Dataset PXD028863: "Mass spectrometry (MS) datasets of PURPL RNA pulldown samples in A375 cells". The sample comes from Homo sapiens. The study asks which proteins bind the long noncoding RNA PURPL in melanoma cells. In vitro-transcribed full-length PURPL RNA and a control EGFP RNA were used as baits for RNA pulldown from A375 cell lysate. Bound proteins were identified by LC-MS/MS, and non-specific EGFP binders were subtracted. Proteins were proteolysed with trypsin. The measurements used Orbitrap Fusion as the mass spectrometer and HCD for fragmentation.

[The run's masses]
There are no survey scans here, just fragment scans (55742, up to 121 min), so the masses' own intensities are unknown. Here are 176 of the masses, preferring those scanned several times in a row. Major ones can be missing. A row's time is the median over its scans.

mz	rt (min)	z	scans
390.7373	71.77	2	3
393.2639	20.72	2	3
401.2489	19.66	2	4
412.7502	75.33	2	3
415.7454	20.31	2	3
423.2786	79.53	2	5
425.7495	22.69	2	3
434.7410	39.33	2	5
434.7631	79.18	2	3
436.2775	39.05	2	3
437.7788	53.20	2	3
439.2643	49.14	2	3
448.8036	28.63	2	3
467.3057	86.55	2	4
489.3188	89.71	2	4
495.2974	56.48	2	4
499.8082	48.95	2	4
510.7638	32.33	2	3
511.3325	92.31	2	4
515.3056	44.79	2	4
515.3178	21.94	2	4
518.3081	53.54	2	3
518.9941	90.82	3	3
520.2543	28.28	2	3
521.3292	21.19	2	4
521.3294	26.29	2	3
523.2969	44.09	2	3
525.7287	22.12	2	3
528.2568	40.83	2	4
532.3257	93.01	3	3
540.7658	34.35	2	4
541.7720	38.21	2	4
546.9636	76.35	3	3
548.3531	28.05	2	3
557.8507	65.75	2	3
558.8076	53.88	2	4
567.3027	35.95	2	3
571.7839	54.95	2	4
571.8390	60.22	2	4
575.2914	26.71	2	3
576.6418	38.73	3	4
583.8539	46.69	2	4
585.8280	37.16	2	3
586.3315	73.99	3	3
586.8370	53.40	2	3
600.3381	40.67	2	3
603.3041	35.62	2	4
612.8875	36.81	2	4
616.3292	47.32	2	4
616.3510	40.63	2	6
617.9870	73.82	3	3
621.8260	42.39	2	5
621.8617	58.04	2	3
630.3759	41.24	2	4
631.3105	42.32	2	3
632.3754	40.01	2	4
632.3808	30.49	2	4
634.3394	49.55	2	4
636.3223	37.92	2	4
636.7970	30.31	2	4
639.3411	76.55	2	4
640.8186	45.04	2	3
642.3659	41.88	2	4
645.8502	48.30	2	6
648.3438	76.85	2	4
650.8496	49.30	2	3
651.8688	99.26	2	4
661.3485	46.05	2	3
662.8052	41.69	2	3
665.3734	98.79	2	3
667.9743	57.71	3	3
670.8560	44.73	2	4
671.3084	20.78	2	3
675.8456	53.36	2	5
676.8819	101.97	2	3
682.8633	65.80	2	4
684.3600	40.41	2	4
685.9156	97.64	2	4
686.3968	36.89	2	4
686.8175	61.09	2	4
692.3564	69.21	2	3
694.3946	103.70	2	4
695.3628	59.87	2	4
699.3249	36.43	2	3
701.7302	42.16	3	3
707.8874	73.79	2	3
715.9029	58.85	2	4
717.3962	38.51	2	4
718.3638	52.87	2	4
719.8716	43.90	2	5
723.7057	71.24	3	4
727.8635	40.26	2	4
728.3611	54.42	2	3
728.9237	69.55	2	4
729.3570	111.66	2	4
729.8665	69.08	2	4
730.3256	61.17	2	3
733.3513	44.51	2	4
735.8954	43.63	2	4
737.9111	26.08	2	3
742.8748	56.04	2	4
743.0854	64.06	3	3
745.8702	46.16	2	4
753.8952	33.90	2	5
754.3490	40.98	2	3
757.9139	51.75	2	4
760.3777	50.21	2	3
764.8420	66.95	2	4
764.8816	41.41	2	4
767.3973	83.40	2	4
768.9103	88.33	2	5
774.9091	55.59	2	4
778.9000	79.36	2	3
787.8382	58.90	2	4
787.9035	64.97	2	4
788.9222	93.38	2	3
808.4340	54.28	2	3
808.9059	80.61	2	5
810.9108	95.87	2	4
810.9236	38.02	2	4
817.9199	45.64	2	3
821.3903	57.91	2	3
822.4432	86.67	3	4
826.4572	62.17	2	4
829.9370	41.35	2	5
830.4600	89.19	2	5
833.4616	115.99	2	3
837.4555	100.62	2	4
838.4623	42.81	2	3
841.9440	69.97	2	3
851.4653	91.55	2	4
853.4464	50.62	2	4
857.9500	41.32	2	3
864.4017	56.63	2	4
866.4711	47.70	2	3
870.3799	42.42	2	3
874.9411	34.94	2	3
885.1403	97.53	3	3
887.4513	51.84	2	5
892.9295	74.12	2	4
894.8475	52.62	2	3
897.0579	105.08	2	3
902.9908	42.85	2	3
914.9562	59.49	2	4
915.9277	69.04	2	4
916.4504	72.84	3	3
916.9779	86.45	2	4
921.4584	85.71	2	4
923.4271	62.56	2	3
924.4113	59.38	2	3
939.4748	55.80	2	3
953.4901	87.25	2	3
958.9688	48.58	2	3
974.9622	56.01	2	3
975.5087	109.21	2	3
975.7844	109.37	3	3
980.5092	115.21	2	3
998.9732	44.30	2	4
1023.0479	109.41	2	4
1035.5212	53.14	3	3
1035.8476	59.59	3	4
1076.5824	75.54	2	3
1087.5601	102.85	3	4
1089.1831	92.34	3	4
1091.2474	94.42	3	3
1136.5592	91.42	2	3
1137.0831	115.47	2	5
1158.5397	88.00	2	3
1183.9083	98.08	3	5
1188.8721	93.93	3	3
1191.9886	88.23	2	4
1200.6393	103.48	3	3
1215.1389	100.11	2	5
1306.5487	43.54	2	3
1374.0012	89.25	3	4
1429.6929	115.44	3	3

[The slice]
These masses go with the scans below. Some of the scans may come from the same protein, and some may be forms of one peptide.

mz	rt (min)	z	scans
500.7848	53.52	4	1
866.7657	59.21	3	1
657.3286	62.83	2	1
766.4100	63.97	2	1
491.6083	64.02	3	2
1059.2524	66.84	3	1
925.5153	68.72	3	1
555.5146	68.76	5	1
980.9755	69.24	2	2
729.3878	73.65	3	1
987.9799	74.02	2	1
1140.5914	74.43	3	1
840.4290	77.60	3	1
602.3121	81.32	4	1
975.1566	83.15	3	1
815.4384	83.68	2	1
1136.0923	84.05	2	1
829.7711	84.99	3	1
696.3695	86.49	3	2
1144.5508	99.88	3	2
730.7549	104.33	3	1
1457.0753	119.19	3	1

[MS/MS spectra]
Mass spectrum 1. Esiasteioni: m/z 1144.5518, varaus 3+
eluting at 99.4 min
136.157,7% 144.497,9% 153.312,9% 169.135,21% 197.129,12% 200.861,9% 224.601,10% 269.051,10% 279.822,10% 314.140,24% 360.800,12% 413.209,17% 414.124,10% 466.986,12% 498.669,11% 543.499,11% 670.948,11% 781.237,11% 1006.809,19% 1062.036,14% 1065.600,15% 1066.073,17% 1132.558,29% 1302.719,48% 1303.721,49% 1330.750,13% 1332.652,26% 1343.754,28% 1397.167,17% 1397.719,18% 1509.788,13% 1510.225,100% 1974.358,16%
What each peak is: 314.14 (b3) | 413.21 (b4) | 1132.56 (y20++) | 1332.65 (y24++) | 1397.17 (y25++) | 1510.23 (y27++)
Rank 1: TDPVPEEGEDVAATISATETLSEEEQ[Deamidated]EELRR (45%)
Protein: Tumor protein D52 (TPD52, P55327), if the peptide is right

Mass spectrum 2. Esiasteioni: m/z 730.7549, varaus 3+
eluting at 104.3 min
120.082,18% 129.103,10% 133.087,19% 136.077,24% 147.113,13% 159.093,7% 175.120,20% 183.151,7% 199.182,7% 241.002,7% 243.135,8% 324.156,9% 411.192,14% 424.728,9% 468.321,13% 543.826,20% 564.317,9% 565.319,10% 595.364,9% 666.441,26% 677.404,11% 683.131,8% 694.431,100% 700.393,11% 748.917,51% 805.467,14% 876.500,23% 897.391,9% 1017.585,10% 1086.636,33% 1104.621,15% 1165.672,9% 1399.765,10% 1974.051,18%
What each peak is: 120.08 (immonium F) | 175.12 (y1) | 243.14 (EL internal) | 324.16 (PPE internal) | 411.19 (PPES internal) | 543.83 (y9++) | 564.32 (y4) | 595.36 (b5) | 666.44 (a6) | 677.40 (y5) | 694.43 (b6) | 700.39 (y12++) | 748.92 (y13++) | 805.47 (y6) | 876.50 (y7) | 1017.59 (b9) | 1086.64 (y9) | 1104.62 (b10) | 1399.77 (y12)
Rank 1: RPVELVPPESPLAQLFLER (99%)
Protein: Ankyrin repeat and SOCS box protein 9 (ASB9, Q96DX5)

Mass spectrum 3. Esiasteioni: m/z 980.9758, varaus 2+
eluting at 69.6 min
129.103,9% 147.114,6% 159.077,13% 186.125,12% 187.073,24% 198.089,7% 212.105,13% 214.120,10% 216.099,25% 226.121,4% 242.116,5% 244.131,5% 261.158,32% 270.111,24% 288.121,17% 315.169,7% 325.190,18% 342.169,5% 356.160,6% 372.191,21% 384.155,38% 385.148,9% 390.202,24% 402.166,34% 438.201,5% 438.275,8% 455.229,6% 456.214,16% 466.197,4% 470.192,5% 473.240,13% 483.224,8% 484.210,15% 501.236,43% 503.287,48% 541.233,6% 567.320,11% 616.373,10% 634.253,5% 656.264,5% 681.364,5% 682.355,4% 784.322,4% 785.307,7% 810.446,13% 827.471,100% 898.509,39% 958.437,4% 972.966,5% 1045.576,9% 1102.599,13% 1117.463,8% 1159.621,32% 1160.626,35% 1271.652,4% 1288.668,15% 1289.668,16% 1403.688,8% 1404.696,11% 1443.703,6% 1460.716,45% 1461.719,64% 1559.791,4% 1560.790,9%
What each peak is: 129.10 (y1-H2O) | 147.11 (y1) | 159.08 (a2) | 186.13 (NV-CO internal) | 187.07 (b2) | 198.09 (TN-H2O internal) | 212.11 (PN internal) | 214.12 (NV internal) | 216.10 (TN internal) | 244.13 (y2-NH3) | 261.16 (y2) | 270.11 (b3-H2O) | 288.12 (b3) | 315.17 (TNV internal) | 325.19 (PNI internal) | 372.19 (y3-H2O) | 384.16 (b4-H2O) | 390.20 (y3) | 402.17 (b4) | 438.28 (PNIL internal) | 473.24 (a5) | 483.22 (b5-H2O) | 484.21 (b5-NH3) | 501.24 (b5) | 503.29 (y4) | 541.23 (b6-NH3) | 567.32 (PNILE internal) | 616.37 (y5) | 656.26 (b7-NH3) | 681.36 (PNILEN internal) | 784.32 (b8-H2O) | 785.31 (b8-NH3) | 810.45 (y7-NH3) | 827.47 (y7) | 898.51 (y8) | 1045.58 (y9) | 1102.60 (y10) | 1117.46 (b12-NH3) | 1159.62 (y11) | 1160.63 (y11 isotope) | 1288.67 (y12) | 1289.67 (y12 isotope) | 1403.69 (y13) | 1404.70 (y13 isotope) | 1460.72 (y14) | 1461.72 (y14 isotope) | 1559.79 (y15)
Rank 1: DATNVGDEGGFAPNILENK (99%)
Protein: Alpha-enolase (ENO1, P06733)

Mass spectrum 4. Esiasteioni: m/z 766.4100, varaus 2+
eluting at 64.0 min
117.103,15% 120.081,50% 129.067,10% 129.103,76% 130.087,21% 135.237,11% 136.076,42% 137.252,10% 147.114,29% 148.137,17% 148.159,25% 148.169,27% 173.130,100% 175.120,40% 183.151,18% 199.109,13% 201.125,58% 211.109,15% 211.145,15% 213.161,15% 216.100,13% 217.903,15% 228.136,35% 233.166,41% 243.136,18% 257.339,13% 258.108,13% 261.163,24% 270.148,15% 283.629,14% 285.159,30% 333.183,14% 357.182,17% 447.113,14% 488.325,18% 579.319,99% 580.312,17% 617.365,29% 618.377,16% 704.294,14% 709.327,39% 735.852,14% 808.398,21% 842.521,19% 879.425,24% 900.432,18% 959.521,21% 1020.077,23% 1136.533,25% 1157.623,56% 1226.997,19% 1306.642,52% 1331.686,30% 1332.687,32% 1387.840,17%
What each peak is: 173.13 (a2) | 175.12 (y1) | 201.13 (b2) | 270.15 (b3-H2O) | 357.18 (b4-H2O) | 488.33 (y4) | 579.32 (y10++) | 617.37 (y5) | 959.52 (y8) | 1157.62 (y10) | 1331.69 (y12) | 1332.69 (y12 isotope)
Rank 1: SLSSPTDNLELSLR (90%)
Protein: ARF GTPase-activating protein GIT1 (GIT1, Q9Y2X7)
Probably mixed in: VQGLEQAVDNFEGK, charge 2, m/z 767.39; its peaks: 147.11 (y1) | 228.14 (b2) | 285.16 (b3) | 879.43 (y8) | 1136.53 (y10) | 1306.64 (y12)

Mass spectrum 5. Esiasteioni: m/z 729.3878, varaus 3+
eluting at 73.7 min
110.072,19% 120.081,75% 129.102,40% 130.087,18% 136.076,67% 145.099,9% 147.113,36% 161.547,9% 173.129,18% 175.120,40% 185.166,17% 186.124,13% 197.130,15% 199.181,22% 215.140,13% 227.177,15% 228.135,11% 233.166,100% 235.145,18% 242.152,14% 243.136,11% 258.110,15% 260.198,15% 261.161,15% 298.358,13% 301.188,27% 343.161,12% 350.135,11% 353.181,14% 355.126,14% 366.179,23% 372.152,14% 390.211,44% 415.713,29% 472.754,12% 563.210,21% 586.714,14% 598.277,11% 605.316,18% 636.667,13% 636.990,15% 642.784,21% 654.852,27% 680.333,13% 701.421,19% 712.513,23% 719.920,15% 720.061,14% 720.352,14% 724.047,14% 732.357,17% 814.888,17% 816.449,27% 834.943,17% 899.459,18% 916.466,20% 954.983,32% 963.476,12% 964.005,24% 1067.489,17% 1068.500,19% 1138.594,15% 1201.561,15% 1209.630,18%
What each peak is: 110.07 (immonium H) | 120.08 (immonium F) | 129.10 (y1-H2O) | 130.09 (y1-NH3) | 147.11 (y1) | 233.17 (a2) | 242.15 (VAA internal) | 260.20 (y2) | 261.16 (b2) | 343.16 (ENV internal) | 372.15 (QEN internal) | 605.32 (y12++) | 654.85 (y13++) | 701.42 (y7) | 816.45 (y8) | 834.94 (y16++) | 899.46 (y17++) | 1138.59 (y11) | 1209.63 (y12)
Rank 1: FIQENVFVAANHN[Deamidated]GSPLSIK (98%)
Protein: Uridine 5'-monophosphate synthase (UMPS, P11172)

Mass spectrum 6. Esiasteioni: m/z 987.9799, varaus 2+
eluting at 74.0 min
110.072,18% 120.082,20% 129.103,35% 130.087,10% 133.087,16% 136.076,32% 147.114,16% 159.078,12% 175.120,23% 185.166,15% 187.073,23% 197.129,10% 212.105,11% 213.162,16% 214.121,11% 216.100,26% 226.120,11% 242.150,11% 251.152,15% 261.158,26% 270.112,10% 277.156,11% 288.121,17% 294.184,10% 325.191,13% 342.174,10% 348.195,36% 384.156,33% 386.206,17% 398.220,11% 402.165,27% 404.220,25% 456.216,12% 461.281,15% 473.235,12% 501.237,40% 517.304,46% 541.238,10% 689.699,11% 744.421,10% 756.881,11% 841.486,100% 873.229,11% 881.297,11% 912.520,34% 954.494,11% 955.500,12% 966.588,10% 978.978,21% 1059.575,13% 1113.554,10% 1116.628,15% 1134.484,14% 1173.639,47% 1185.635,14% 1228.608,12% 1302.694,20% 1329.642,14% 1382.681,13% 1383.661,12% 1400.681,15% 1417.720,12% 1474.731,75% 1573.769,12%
Relative to scan 3, this peptide measures about 14.01 Da heavier. Shared peaks include that scan's b2, b3, b4, b5, y1 and y2. Moved by the same mass: scan 3's y3 to 404.22, y4 to 517.30, y7 to 841.49, y8 to 912.52, y9 to 1059.58.
What each peak is: 120.08 (immonium F) | 129.10 (y1-H2O) | 130.09 (y1-NH3) | 147.11 (y1) | 159.08 (a2) | 187.07 (b2) | 212.11 (PN internal) | 214.12 (NV internal) | 216.10 (TN internal) | 261.16 (y2) | 270.11 (b3-H2O) | 288.12 (b3) | 325.19 (PNI internal) | 384.16 (b4-H2O) | 386.21 (y3-H2O) | 402.17 (b4) | 404.22 (y3) | 501.24 (b5) | 517.30 (y4) | 541.24 (b6-NH3) | 744.42 (y6) | 841.49 (y7) | 912.52 (y8) | 978.98 (precursor-H2O++) | 1059.58 (y9) | 1116.63 (y10) | 1134.48 (b12) | 1173.64 (y11) | 1302.69 (y12) | 1400.68 (y13-NH3) | 1417.72 (y13) | 1474.73 (y14) | 1573.77 (y15)
Rank 1: DATNVGDEGGFAPNILE[Methyl]NK (90%)
Protein: Alpha-enolase (ENO1, P06733)

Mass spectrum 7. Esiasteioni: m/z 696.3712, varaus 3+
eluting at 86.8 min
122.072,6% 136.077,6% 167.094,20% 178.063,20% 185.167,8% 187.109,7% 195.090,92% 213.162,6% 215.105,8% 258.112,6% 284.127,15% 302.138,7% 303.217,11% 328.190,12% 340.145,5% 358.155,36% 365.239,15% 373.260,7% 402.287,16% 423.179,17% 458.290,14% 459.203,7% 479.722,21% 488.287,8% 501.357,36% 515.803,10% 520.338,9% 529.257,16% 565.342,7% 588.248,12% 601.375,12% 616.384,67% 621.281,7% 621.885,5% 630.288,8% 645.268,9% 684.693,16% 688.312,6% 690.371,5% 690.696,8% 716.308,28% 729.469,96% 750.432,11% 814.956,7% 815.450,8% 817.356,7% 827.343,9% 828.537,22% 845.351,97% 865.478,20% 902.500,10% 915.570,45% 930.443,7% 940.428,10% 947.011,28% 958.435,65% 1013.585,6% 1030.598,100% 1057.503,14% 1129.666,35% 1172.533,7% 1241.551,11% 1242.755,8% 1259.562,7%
What each peak is: 136.08 (immonium Y) | 167.09 (a2) | 185.17 (LV-CO internal) | 187.11 (SV internal) | 195.09 (b2) | 213.16 (LV internal) | 215.11 (VD internal) | 258.11 (EGA internal) | 284.13 (VDS-H2O internal) | 302.14 (VDS internal) | 303.22 (y2) | 328.19 (LVD internal) | 340.15 (b3-H2O) | 358.16 (b3) | 365.24 (y6++) | 402.29 (y3) | 423.18 (b8++) | 458.29 (y8++) | 459.20 (b4) | 479.72 (b9++) | 501.36 (y4) | 515.80 (y9++) | 529.26 (b10++) | 565.34 (y10++) | 588.25 (b5) | 616.38 (y5) | 621.28 (b12-H2O++) | 621.89 (y11++) | 630.29 (b12++) | 645.27 (b6) | 688.31 (a7) | 690.37 (precursor-H2O+++) | 690.70 (precursor-NH3+++) | 716.31 (b7) | 729.47 (y6) | 750.43 (y14++) | 814.96 (y15++) | 817.36 (a8) | 827.34 (b8-H2O) | 828.54 (y7) | 845.35 (b8) | 865.48 (y16++) | 915.57 (y8) | 930.44 (a9) | 940.43 (b9-H2O) | 947.01 (y17++) | 958.44 (b9) | 1030.60 (y9) | 1057.50 (b10) | 1129.67 (y10) | 1172.53 (b11) | 1241.55 (b12-H2O) | 1242.76 (y11) | 1259.56 (b12)
Rank 1: GHYTEGAELVDSVLDVVRK (99%)
Protein: Tubulin beta chain (TUBB, P07437) (or a close relative)

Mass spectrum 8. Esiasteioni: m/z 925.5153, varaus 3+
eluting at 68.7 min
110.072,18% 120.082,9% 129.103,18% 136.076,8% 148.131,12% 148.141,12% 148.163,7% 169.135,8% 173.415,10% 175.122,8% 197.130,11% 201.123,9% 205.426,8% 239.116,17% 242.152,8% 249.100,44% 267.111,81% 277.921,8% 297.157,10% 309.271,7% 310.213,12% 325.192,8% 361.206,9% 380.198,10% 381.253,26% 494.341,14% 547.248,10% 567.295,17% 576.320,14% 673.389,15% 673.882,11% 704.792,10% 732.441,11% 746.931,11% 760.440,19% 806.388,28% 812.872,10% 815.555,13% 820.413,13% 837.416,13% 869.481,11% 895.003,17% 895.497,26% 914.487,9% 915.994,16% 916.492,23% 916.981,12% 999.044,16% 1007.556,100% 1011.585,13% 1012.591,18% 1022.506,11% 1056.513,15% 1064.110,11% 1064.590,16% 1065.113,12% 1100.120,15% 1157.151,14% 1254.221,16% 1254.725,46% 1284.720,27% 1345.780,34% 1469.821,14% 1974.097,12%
What each peak is: 110.07 (immonium H) | 120.08 (immonium F) | 129.10 (y1-H2O) | 169.14 (PV-CO internal) | 197.13 (PV internal) | 239.12 (a2) | 242.15 (LQ internal) | 249.10 (b2-H2O) | 267.11 (b2) | 297.16 (PAQ internal) | 381.25 (PVLA internal) | 494.34 (PVLAL internal) | 576.32 (b5) | 673.39 (y11++) | 746.93 (y12++) | 760.44 (b7) | 895.00 (y15++) | 895.50 (y15++ isotope) | 999.04 (y18-NH3++) | 1007.56 (y18++) | 1064.11 (y19++) | 1064.59 (b11-H2O) | 1254.22 (y23++) | 1254.73 (y23++ isotope) | 1345.78 (y11)
Rank 1: EHPVLALPGAPAQFPVLEEHRPLQK via the M+1 peak (75%); else EHPVLALPGAPAQ[Deamidated]FPVLEEHRPLQK (10%)
The 1 Da shift has two readings: isotope or deamidation.
Protein: GDP-fucose protein O-fucosyltransferase 1 (POFUT1, Q9H488)

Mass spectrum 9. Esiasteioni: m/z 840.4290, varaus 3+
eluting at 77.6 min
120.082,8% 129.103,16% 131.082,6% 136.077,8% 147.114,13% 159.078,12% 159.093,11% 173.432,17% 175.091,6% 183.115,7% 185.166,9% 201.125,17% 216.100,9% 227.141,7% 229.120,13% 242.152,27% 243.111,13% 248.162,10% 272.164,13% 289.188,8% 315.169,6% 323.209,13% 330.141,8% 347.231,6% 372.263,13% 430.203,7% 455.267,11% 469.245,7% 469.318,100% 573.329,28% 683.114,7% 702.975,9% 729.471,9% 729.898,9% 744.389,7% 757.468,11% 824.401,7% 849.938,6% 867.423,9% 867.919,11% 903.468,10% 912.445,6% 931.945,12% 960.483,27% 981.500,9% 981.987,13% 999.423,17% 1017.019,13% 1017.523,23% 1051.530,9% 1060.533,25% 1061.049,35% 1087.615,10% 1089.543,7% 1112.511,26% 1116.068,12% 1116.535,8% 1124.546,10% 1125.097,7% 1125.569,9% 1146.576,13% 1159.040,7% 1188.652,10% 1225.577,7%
What each peak is: 129.10 (y1-H2O) | 131.08 (a2) | 147.11 (y1) | 159.08 (b2) | 159.09 (immonium W) | 248.16 (y2) | 272.16 (b3) | 315.17 (SIN internal) | 347.23 (y3) | 469.25 (b5-H2O) | 573.33 (y5) | 729.90 (y14++) | 903.47 (y16++) | 960.48 (y17++) | 1017.02 (y18++) | 1017.52 (y18++ isotope) | 1051.53 (y19-H2O++) | 1060.53 (y19++) | 1087.62 (y10) | 1116.07 (y20-NH3++) | 1188.65 (y11)
Rank 1: SALQSINEW[Dioxidation]AAQTTDGKLPEVTK (85%)
Protein: Serpin H1 (SERPINH1, P50454)

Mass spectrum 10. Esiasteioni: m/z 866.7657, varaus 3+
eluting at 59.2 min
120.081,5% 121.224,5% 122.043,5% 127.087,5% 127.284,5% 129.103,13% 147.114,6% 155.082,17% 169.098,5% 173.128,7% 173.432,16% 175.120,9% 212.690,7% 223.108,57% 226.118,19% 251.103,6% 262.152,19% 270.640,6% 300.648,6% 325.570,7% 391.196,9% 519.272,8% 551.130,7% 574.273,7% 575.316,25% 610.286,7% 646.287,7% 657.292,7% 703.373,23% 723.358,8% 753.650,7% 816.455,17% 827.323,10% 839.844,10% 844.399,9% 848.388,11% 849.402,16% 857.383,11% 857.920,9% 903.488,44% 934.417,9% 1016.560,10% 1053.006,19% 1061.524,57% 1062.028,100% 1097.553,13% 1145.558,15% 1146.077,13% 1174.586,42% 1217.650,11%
What each peak is: 127.09 (GP-CO internal) | 155.08 (GP internal) | 169.10 (PA internal) | 175.12 (y1) | 223.11 (a2) | 226.12 (GPA internal) | 251.10 (b2) | 262.15 (y2) | 391.20 (y3) | 519.27 (PGAGHV internal) | 575.32 (y5) | 703.37 (y6) | 816.46 (y7) | 848.39 (b17++) | 903.49 (y8) | 1016.56 (y9) | 1053.01 (y20-H2O++) | 1062.03 (y20++) | 1097.55 (y21++) | 1146.08 (y22++) | 1174.59 (y23++) | 1217.65 (y11)
Rank 1: SYGPAPGAGHVQ[Deamidated]EESNLSLQALESR (75%); else SYGPAPGAGHVQEESN[Deamidated]LSLQALESR (10%)
The doubt is over which residue is modified.
Protein: Aminoacyl tRNA synthase complex-interacting multifunctional protein 2 (AIMP2, Q13155)

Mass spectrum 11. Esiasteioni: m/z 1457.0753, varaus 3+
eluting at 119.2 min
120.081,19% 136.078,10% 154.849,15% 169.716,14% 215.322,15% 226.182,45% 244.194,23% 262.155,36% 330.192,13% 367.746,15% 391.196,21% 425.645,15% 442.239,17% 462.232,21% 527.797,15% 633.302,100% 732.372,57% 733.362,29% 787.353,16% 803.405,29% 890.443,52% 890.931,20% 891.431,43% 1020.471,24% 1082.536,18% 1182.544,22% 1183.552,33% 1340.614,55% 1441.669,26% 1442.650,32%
What each peak is: 120.08 (immonium F) | 136.08 (immonium Y) | 890.44 (b16++)
Rank 1: ENDAVWLATQNHSTLVTERSAVPFLPVNPEYSATRNQGR via the M+1 peak (15%); else EIRIINTEQYMHSLTWQQALTGLLERM[Oxidation]QTYQDAESR (15%); else ENDAVWLATQN[Deamidated]HSTLVTERSAVPFLPVNPEYSATRNQGR (10%); else EN[Deamidated]DAVWLATQNHSTLVTERSAVPFLPVNPEYSATRNQGR (10%)
Protein: ARF GTPase-activating protein GIT1 (GIT1, Q9Y2X7), if the peptide is right

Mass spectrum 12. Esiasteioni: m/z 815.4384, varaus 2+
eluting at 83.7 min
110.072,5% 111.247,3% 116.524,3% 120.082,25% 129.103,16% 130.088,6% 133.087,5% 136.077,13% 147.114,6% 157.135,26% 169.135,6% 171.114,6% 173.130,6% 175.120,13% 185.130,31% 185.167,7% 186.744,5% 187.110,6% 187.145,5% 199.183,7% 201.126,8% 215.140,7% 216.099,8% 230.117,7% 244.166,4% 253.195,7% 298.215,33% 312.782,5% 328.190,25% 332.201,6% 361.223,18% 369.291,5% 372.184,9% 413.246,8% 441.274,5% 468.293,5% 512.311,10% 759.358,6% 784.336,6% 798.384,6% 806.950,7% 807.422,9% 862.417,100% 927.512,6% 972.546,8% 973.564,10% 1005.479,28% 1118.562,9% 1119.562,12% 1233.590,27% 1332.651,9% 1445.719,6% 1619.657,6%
What each peak is: 157.14 (a2) | 175.12 (y1) | 185.13 (b2) | 187.11 (SV internal) | 298.22 (b3) | 328.19 (LVD internal) | 361.22 (y3) | 441.27 (ILVD internal) | 512.31 (b5) | 862.42 (y8) | 1005.48 (y9) | 1118.56 (y10) | 1233.59 (y11) | 1332.65 (y12)
Rank 1: AILVDLE[Methyl]PGTMDSVR (90%)
Protein: Tubulin beta chain (TUBB, P07437) (or a close relative)

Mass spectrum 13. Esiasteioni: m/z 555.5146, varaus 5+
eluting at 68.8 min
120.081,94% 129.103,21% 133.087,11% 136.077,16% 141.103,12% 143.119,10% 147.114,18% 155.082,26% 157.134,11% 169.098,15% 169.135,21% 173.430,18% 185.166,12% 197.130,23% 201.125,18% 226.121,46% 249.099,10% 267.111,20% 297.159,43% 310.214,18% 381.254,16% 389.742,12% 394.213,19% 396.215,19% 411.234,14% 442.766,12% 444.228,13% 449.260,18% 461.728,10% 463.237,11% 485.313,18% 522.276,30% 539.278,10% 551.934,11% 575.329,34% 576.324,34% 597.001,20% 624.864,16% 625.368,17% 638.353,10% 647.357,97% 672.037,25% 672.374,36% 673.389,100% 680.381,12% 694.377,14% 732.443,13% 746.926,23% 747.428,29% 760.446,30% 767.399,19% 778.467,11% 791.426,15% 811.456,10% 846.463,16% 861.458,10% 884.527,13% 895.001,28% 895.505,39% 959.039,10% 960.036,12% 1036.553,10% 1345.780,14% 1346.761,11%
What each peak is: 120.08 (immonium F) | 129.10 (y1-H2O) | 141.10 (AP-CO internal) | 147.11 (y1) | 155.08 (PG internal) | 169.10 (AP internal) | 169.14 (PV-CO internal) | 197.13 (PV internal) | 226.12 (PGA internal) | 249.10 (b2-H2O) | 267.11 (b2) | 297.16 (PAQ internal) | 310.21 (PVL internal) | 381.25 (PVLA internal) | 389.74 (y6++) | 394.21 (PGAPA internal) | 444.23 (PAQF internal) | 449.26 (y11+++) | 463.24 (b4) | 485.31 (y4) | 522.28 (PGAPAQ internal) | 575.33 (y9++) | 576.32 (b5) | 597.00 (y15+++) | 624.86 (y10++) | 625.37 (y10++ isotope) | 647.36 (b6) | 672.04 (y18+++) | 672.37 (y18+++ isotope) | 673.39 (y11++) | 732.44 (a7) | 746.93 (y12++) | 747.43 (y12++ isotope) | 760.45 (b7) | 778.47 (y6) | 846.46 (y14++) | 895.00 (y15++) | 895.51 (y15++ isotope) | 959.04 (y17++) | 1036.55 (y8) | 1345.78 (y11)
Rank 1: EHPVLALPGAPAQFPVLEEHRPLQK (99%)
Protein: GDP-fucose protein O-fucosyltransferase 1 (POFUT1, Q9H488)

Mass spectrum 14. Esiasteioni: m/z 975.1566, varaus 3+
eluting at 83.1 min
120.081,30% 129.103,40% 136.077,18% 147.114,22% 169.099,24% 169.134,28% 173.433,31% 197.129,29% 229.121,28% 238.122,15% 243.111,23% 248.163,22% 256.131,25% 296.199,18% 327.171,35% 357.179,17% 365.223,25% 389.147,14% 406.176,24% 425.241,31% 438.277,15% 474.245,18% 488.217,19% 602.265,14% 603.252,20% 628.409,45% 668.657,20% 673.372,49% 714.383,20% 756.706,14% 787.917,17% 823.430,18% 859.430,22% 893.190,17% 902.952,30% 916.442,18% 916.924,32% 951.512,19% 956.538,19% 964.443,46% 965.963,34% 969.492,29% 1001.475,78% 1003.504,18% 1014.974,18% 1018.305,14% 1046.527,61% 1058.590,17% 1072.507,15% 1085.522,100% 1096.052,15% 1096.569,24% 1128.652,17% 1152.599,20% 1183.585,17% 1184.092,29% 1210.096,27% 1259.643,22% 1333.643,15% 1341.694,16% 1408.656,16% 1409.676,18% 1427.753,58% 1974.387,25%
What each peak is: 129.10 (y1-H2O) | 136.08 (immonium Y) | 147.11 (y1) | 243.11 (b2) | 389.15 (b3-NH3) | 406.18 (b3) | 488.22 (b4-NH3) | 602.27 (b5-H2O) | 603.25 (b5-NH3) | 673.37 (y6) | 859.43 (y16++) | 902.95 (y17++) | 969.49 (precursor-NH3+++) | 1046.53 (y20++) | 1096.05 (y21++) | 1152.60 (y22++) | 1210.10 (y23++) | 1259.64 (y24++)
Rank 1: QNYVDLVSSLSPSLESSSQ[Deamidated]VEPGTDRK (75%)
Protein: Enoyl-CoA delta isomerase 2 (ECI2, O75521), if the peptide is right

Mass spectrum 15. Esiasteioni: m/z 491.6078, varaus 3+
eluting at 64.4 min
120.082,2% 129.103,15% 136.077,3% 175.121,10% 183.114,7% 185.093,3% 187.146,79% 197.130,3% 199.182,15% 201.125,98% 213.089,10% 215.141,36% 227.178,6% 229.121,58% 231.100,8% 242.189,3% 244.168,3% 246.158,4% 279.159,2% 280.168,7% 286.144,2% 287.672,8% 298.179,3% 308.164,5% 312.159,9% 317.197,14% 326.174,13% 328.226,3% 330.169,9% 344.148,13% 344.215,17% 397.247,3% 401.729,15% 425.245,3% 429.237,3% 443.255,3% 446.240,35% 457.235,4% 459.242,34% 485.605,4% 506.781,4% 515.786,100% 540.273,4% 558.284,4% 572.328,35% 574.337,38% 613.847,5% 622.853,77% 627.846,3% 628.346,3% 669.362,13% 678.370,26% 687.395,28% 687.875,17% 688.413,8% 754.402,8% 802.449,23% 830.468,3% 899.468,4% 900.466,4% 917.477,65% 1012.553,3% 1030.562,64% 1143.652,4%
What each peak is: 129.10 (y1-H2O) | 183.11 (b2-H2O) | 185.09 (PS internal) | 199.18 (LI-CO internal) | 201.13 (b2) | 227.18 (LI internal) | 312.16 (b3-H2O) | 330.17 (b3) | 425.25 (b4-H2O) | 443.26 (b4) | 459.24 (y8++) | 485.61 (precursor-H2O+++) | 506.78 (y9-H2O++) | 515.79 (y9++) | 572.33 (y10++) | 627.85 (y11-H2O++) | 628.35 (y11-H2O++ isotope) | 899.47 (y8-H2O) | 900.47 (y8-H2O isotope) | 917.48 (y8) | 1012.55 (y9-H2O) | 1030.56 (y9) | 1143.65 (y10)
Rank 1: SLELIQNKEPSSK (90%)
Protein: Ubiquitin carboxyl-terminal hydrolase 49 (USP49, Q70CQ1)

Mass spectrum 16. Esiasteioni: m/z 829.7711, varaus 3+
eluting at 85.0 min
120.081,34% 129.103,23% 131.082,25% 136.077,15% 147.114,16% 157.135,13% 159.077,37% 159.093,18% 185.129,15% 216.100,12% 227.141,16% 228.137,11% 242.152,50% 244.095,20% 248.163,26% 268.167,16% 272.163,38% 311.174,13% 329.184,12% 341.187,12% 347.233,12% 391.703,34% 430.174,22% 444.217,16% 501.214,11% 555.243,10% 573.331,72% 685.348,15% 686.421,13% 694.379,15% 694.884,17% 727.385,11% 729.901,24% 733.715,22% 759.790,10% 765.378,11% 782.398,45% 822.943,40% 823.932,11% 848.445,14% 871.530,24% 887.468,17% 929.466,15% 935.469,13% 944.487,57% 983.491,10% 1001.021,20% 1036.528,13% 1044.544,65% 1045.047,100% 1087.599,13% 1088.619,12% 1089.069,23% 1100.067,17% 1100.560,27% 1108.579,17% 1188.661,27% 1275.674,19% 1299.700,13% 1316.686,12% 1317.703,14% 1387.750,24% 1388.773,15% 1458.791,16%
Compared with scan 9, the neutral mass is about 31.97 Da lighter. Recurring here: scan 9's b3, y1, y2, y3, y5, y10, y11 and y14++. Moved by the same mass, divided by the ion's charge: that scan's y16++ to 887.47, y17++ to 944.49, y18++ to 1001.02, y19++ to 1044.54.
What each peak is: 129.10 (y1-H2O) | 131.08 (a2) | 147.11 (y1) | 157.14 (AL-CO internal) | 159.08 (b2) | 159.09 (immonium W) | 185.13 (AL internal) | 216.10 (QS internal) | 228.14 (IN internal) | 242.15 (LQ internal) | 244.10 (NE internal) | 248.16 (y2) | 272.16 (b3) | 311.17 (LQS-H2O internal) | 329.18 (LQS internal) | 347.23 (y3) | 430.17 (NEW internal) | 444.22 (SINE internal) | 501.21 (NEWA internal) | 573.33 (y5) | 686.42 (y6) | 694.38 (y13++) | 694.88 (y13++ isotope) | 729.90 (y14++) | 822.94 (y15++) | 871.53 (y8) | 887.47 (y16++) | 935.47 (y17-H2O++) | 944.49 (y17++) | 1001.02 (y18++) | 1044.54 (y19++) | 1045.05 (y19++ isotope) | 1087.60 (y10) | 1100.07 (y20-NH3++) | 1100.56 (b10) | 1108.58 (y20++) | 1188.66 (y11) | 1299.70 (y12-NH3) | 1387.75 (y13) | 1458.79 (y14)
Rank 1: SALQSINEWAAQTTDGKLPEVTK (99%)
Protein: Serpin H1 (SERPINH1, P50454)

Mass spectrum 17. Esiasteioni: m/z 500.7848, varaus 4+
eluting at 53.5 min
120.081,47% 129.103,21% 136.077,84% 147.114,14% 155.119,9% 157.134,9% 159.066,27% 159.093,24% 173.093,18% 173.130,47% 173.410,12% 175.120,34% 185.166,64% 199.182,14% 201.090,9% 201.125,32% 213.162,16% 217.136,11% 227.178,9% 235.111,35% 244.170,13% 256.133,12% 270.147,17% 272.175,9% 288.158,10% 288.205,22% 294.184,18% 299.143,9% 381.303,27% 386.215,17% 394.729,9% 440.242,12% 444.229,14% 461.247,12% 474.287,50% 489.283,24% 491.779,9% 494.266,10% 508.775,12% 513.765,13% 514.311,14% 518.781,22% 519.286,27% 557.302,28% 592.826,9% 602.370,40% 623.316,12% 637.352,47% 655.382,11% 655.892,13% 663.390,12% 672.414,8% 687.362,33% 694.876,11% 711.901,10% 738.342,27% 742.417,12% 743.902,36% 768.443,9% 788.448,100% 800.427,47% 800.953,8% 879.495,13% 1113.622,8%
What each peak is: 173.13 (a2) | 175.12 (y1) | 201.13 (b2) | 270.15 (b3-H2O) | 288.16 (b3) | 440.24 (y7++) | 508.78 (y8++) | 514.31 (y4) | 557.30 (y9++) | 687.36 (y11++) | 742.42 (y6)
Rank 1: LSSLIILM[Oxidation]PHHVEPLER (99%)
Protein: Serpin H1 (SERPINH1, P50454)

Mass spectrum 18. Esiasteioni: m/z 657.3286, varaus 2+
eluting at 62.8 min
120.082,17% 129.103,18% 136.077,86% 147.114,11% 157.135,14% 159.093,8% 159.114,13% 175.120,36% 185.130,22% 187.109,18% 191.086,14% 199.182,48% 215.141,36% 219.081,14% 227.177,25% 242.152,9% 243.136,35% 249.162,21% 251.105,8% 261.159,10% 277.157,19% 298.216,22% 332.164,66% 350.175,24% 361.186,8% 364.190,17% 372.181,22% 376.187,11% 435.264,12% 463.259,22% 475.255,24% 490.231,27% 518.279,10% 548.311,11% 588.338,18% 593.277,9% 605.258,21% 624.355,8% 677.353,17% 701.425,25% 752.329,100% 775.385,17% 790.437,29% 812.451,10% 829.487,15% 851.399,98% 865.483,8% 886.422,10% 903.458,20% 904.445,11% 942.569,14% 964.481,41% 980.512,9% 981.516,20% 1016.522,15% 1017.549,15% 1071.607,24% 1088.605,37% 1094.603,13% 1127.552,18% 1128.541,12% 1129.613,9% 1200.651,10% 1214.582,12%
What each peak is: 120.08 (immonium F) | 136.08 (immonium Y) | 159.11 (a2) | 175.12 (y1) | 187.11 (b2) | 249.16 (YL-CO internal) | 251.11 (SY internal) | 277.16 (YL internal) | 332.16 (b3-H2O) | 350.18 (b3) | 361.19 (y3) | 364.19 (SYL internal) | 435.26 (a4) | 463.26 (b4) | 490.23 (y4) | 605.26 (y5) | 752.33 (y6) | 851.40 (y7) | 964.48 (y8) | 1127.55 (y9) | 1214.58 (y10)
Rank 1: VSYLVFDEADR (99%)
Protein: ATP-dependent RNA helicase DDX42 (DDX42, Q86XP3)

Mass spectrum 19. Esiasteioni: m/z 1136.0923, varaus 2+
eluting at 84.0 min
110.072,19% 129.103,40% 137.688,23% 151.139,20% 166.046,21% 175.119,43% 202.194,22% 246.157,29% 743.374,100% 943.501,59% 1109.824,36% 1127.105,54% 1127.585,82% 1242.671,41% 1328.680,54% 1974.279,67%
What each peak is: 175.12 (y1) | 246.16 (y2) | 743.37 (y7) | 943.50 (y9) | 1127.59 (precursor-NH3++) | 1242.67 (y11) | 1328.68 (b11)
Rank 1: KLAEVTEEEWLSIPEVGDAR (90%)
Protein: Pre-mRNA-processing factor 6 (PRPF6, O94906)

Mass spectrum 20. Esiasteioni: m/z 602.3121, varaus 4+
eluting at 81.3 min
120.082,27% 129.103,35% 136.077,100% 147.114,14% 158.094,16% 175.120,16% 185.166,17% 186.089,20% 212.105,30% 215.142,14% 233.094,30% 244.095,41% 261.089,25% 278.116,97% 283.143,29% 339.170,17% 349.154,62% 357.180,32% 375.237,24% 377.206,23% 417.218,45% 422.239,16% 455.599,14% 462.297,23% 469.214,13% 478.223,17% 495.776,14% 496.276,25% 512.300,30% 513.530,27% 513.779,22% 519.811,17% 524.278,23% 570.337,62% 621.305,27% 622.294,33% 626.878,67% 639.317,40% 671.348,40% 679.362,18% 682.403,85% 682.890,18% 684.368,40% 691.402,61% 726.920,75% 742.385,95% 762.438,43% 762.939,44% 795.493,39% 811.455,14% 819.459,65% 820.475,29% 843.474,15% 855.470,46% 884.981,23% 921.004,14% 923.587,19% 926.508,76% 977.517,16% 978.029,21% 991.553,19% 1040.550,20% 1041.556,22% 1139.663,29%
What each peak is: 158.09 (y1-NH3) | 175.12 (y1) | 283.14 (PNA internal) | 375.24 (y3) | 462.30 (y8++) | 512.30 (y4) | 519.81 (y9++) | 570.34 (y10++) | 622.29 (b6) | 626.88 (y11++) | 682.40 (y6) | 682.89 (y12-NH3++) | 691.40 (y12++) | 726.92 (y13++) | 762.44 (y14++) | 762.94 (y14++ isotope) | 795.49 (y7) | 819.46 (y15++) | 923.59 (y8) | 1139.66 (y10)
Rank 1: [Gln->pyro-Glu]-QDLPNAM[Oxidation]NAAEITDKLGLHSLR (99%)
Protein: ADP-ribosylation factor 1 (ARF1, P84077) (or a close relative)

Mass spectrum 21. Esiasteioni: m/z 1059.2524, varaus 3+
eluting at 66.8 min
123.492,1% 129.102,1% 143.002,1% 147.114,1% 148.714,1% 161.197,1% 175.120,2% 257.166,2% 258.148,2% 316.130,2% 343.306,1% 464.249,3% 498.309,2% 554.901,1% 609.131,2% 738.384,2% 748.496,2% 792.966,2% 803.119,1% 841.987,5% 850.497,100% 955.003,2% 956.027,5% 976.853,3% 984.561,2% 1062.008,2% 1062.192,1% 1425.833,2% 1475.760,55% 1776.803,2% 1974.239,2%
What each peak is: no assignments
Rank 1: no confident match

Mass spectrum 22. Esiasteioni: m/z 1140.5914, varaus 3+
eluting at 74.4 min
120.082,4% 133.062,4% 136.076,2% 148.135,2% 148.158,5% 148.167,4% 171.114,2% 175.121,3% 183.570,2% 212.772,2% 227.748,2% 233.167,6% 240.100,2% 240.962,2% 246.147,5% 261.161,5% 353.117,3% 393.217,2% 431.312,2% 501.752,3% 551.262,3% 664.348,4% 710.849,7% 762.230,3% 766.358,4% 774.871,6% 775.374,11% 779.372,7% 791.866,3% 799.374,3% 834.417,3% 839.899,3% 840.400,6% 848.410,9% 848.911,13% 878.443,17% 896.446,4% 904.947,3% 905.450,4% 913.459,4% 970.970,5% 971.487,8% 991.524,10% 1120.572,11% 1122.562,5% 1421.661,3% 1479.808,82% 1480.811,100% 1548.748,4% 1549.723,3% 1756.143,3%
What each peak is: 120.08 (immonium F) | 171.11 (b2) | 551.26 (b5) | 664.35 (b6) | 710.85 (b13++) | 766.36 (b14-NH3++) | 774.87 (b14++) | 775.37 (b14++ isotope) | 779.37 (b7) | 839.90 (b15-NH3++) | 840.40 (b15-NH3++ isotope) | 848.41 (b15++) | 848.91 (b15++ isotope) | 878.44 (b8) | 896.45 (b16-NH3++) | 904.95 (b16++) | 905.45 (b16++ isotope) | 991.52 (b9) | 1120.57 (b10) | 1479.81 (y14-H2O) | 1480.81 (y14-H2O isotope) | 1548.75 (b14)
Rank 1: LGEHNIDVLEGNEQFINAAKIITHPNFNGNT (90%)
Protein: Trypsin (P00761, Sus scrofa), a common contaminant

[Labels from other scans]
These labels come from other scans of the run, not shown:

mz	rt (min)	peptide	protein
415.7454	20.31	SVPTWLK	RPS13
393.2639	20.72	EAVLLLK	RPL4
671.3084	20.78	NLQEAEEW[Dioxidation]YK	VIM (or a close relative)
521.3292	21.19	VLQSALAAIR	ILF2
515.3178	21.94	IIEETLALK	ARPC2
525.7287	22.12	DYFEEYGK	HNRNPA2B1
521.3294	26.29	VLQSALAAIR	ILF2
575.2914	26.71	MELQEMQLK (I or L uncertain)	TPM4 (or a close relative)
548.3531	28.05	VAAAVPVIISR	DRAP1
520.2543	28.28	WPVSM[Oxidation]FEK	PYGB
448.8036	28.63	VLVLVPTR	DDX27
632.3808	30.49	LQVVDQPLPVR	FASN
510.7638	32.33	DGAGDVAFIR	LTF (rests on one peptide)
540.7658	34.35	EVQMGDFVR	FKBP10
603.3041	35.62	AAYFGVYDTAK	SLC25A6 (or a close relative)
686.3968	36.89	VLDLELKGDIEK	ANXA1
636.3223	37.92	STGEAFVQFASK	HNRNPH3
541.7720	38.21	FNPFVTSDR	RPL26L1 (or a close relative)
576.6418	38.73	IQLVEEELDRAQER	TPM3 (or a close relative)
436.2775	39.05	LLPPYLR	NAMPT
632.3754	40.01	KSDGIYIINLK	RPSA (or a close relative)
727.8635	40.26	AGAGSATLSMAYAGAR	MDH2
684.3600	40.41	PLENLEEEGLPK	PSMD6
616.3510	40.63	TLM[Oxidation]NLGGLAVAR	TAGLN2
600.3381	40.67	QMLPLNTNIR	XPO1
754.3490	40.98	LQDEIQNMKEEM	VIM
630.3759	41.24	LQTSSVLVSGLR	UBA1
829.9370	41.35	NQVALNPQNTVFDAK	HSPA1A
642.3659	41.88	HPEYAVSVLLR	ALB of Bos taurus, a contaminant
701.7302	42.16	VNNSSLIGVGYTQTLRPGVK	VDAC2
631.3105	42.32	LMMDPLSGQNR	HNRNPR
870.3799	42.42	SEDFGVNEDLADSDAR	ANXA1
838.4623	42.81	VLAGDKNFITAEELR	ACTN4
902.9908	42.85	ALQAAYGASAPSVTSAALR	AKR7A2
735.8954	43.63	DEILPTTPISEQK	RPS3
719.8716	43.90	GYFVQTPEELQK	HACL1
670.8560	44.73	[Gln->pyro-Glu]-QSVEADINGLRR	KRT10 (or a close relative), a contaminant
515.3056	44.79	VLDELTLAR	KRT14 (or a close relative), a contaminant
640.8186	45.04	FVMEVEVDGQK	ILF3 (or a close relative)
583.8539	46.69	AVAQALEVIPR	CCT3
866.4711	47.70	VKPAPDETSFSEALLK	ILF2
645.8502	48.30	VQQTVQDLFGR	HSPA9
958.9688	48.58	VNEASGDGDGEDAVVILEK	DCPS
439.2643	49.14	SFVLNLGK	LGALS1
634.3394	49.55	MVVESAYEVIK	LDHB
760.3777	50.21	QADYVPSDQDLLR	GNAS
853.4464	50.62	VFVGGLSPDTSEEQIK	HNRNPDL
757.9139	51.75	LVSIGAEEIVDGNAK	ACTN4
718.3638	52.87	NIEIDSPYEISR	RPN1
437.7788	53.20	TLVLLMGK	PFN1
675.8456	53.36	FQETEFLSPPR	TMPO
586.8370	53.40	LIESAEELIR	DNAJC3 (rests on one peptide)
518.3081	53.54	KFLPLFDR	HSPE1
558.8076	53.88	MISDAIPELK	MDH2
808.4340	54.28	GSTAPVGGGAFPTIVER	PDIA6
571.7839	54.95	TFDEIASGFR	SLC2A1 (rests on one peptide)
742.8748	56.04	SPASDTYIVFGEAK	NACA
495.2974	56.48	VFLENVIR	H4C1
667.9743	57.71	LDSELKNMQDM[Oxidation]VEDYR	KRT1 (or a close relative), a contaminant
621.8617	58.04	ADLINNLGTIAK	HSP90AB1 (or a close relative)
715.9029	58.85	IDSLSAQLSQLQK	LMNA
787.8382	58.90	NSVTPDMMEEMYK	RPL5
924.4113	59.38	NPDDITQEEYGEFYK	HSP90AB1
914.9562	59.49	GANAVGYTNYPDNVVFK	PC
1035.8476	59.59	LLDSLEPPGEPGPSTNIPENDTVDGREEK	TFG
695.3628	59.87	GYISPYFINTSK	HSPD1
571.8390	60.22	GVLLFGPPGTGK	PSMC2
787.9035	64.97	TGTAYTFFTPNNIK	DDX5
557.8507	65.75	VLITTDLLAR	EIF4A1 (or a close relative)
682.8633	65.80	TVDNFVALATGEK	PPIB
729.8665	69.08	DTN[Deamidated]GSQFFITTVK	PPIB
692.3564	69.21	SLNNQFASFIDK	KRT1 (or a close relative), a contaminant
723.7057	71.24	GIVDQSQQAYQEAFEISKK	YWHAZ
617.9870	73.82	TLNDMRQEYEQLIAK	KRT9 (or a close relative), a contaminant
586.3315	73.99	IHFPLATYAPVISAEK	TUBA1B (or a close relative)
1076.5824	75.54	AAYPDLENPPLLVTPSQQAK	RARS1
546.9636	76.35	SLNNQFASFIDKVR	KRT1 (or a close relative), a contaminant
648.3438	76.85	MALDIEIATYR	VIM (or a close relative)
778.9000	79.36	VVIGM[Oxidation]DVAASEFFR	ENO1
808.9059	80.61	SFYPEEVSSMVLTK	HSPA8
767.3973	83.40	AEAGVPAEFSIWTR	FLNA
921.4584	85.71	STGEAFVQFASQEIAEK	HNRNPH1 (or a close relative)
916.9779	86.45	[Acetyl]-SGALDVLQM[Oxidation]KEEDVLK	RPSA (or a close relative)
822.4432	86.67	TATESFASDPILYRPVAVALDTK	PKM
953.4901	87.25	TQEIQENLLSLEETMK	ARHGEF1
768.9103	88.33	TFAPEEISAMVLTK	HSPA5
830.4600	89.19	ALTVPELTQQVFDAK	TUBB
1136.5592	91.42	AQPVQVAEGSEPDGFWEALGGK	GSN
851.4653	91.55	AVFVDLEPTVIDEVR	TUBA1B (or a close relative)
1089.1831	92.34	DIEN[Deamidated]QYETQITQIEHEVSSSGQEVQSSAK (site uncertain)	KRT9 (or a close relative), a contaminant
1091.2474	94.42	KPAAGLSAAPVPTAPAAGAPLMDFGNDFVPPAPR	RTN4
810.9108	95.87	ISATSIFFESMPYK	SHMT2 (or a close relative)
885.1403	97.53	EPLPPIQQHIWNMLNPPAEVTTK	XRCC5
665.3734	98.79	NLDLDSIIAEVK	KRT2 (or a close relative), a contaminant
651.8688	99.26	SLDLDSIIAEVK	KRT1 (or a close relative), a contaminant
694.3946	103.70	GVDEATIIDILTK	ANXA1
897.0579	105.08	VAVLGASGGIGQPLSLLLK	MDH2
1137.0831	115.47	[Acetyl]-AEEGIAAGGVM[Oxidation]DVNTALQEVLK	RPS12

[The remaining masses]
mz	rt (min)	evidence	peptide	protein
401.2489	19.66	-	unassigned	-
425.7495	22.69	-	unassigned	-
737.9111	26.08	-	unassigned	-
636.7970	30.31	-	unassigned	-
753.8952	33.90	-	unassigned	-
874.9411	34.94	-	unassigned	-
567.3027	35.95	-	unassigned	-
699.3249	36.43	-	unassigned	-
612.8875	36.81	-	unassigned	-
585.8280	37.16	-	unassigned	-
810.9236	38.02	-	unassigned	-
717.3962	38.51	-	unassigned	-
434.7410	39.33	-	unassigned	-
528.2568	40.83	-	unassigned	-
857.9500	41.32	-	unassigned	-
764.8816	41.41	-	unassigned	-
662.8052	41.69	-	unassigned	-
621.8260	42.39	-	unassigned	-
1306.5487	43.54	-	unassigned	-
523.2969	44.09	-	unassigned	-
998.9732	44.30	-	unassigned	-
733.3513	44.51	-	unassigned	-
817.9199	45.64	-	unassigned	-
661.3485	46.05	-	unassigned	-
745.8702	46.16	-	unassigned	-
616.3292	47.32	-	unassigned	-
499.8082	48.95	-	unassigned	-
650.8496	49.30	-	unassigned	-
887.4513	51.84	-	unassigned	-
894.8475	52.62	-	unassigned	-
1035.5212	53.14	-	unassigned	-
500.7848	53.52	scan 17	LSSLIILM[Oxidation]PHHVEPLER	SERPINH1
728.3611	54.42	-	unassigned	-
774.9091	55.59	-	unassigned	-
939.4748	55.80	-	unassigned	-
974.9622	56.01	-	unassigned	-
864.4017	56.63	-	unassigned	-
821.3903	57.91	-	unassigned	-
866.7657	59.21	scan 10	SYGPAPGAGHVQ[Deamidated]EESNLSLQALESR (site uncertain)	AIMP2
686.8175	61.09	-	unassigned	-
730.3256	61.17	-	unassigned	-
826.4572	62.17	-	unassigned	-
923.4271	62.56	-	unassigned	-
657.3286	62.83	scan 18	VSYLVFDEADR	DDX42
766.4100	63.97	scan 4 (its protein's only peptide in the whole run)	SLSSPTDNLELSLR	GIT1 (rests on one peptide)
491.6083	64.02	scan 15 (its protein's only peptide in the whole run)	SLELIQNKEPSSK	USP49 (rests on one peptide)
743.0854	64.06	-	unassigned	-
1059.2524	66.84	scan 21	unassigned	-
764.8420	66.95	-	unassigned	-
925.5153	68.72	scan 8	EHPVLALPGAPAQFPVLEEHRPLQK via the M+1 peak (uncertain)	POFUT1
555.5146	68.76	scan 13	EHPVLALPGAPAQFPVLEEHRPLQK	POFUT1
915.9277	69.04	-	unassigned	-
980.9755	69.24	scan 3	DATNVGDEGGFAPNILENK	ENO1
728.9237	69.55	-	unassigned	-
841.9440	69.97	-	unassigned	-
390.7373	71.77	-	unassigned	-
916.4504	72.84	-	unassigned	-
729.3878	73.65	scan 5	FIQENVFVAANHN[Deamidated]GSPLSIK	UMPS
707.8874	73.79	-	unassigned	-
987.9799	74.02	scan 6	DATNVGDEGGFAPNILE[Methyl]NK	ENO1
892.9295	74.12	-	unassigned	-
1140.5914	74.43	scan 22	LGEHNIDVLEGNEQFINAAKIITHPNFNGNT	Trypsin (P00761) of Sus scrofa, a contaminant
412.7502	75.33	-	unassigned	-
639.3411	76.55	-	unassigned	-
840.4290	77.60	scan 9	SALQSINEW[Dioxidation]AAQTTDGKLPEVTK	SERPINH1
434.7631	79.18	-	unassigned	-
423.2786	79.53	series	probably a PEG-type polymer or detergent, in a series 44.026 Da apart in neutral mass	-
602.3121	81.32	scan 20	[Gln->pyro-Glu]-QDLPNAM[Oxidation]NAAEITDKLGLHSLR	ARF1 (or a close relative)
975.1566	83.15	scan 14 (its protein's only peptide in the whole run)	QNYVDLVSSLSPSLESSSQ[Deamidated]VEPGTDRK (uncertain)	ECI2, if the peptide is right (rests on one peptide)
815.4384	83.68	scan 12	AILVDLE[Methyl]PGTMDSVR	TUBB (or a close relative)
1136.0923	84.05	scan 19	KLAEVTEEEWLSIPEVGDAR	PRPF6
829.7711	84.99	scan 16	SALQSINEWAAQTTDGKLPEVTK	SERPINH1
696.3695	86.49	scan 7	GHYTEGAELVDSVLDVVRK	TUBB (or a close relative)
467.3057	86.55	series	probably a PEG-type polymer or detergent, in a series 44.026 Da apart in neutral mass	-
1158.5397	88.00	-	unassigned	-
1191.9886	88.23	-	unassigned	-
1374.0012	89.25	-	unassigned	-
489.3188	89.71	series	probably a PEG-type polymer or detergent, in a series 44.026 Da apart in neutral mass	-
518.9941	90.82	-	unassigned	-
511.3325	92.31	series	probably a PEG-type polymer or detergent, in a series 44.026 Da apart in neutral mass	-
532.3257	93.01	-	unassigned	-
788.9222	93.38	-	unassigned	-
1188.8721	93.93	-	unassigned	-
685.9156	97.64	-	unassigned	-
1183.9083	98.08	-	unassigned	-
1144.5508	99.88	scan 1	TDPVPEEGEDVAATISATETLSEEEQ[Deamidated]EELRR (only a guess)	TPD52, if the peptide is right
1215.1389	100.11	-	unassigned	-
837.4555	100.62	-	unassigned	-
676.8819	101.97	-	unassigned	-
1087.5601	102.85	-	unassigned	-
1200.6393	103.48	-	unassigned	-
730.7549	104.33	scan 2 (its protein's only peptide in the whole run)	RPVELVPPESPLAQLFLER	ASB9 (rests on one peptide)
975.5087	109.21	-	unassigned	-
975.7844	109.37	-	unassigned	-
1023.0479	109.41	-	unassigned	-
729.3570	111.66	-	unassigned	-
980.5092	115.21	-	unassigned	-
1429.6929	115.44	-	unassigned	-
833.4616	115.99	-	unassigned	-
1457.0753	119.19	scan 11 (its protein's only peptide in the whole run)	ENDAVWLATQNHSTLVTERSAVPFLPVNPEYSATRNQGR via the M+1 peak (only a guess)	GIT1, if the peptide is right (rests on one peptide)

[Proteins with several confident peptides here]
- Scans 7 and 12: 2 peptides of Tubulin beta chain (TUBB, P07437). These scans cover residues 63-77 and 104-122 of its 444 residues. Each could also come from a close relative.
- Scans 9, 16 and 17: 2 peptides of Serpin H1 (SERPINH1, P50454). These scans cover residues 168-190 and 264-280 of its 418 residues.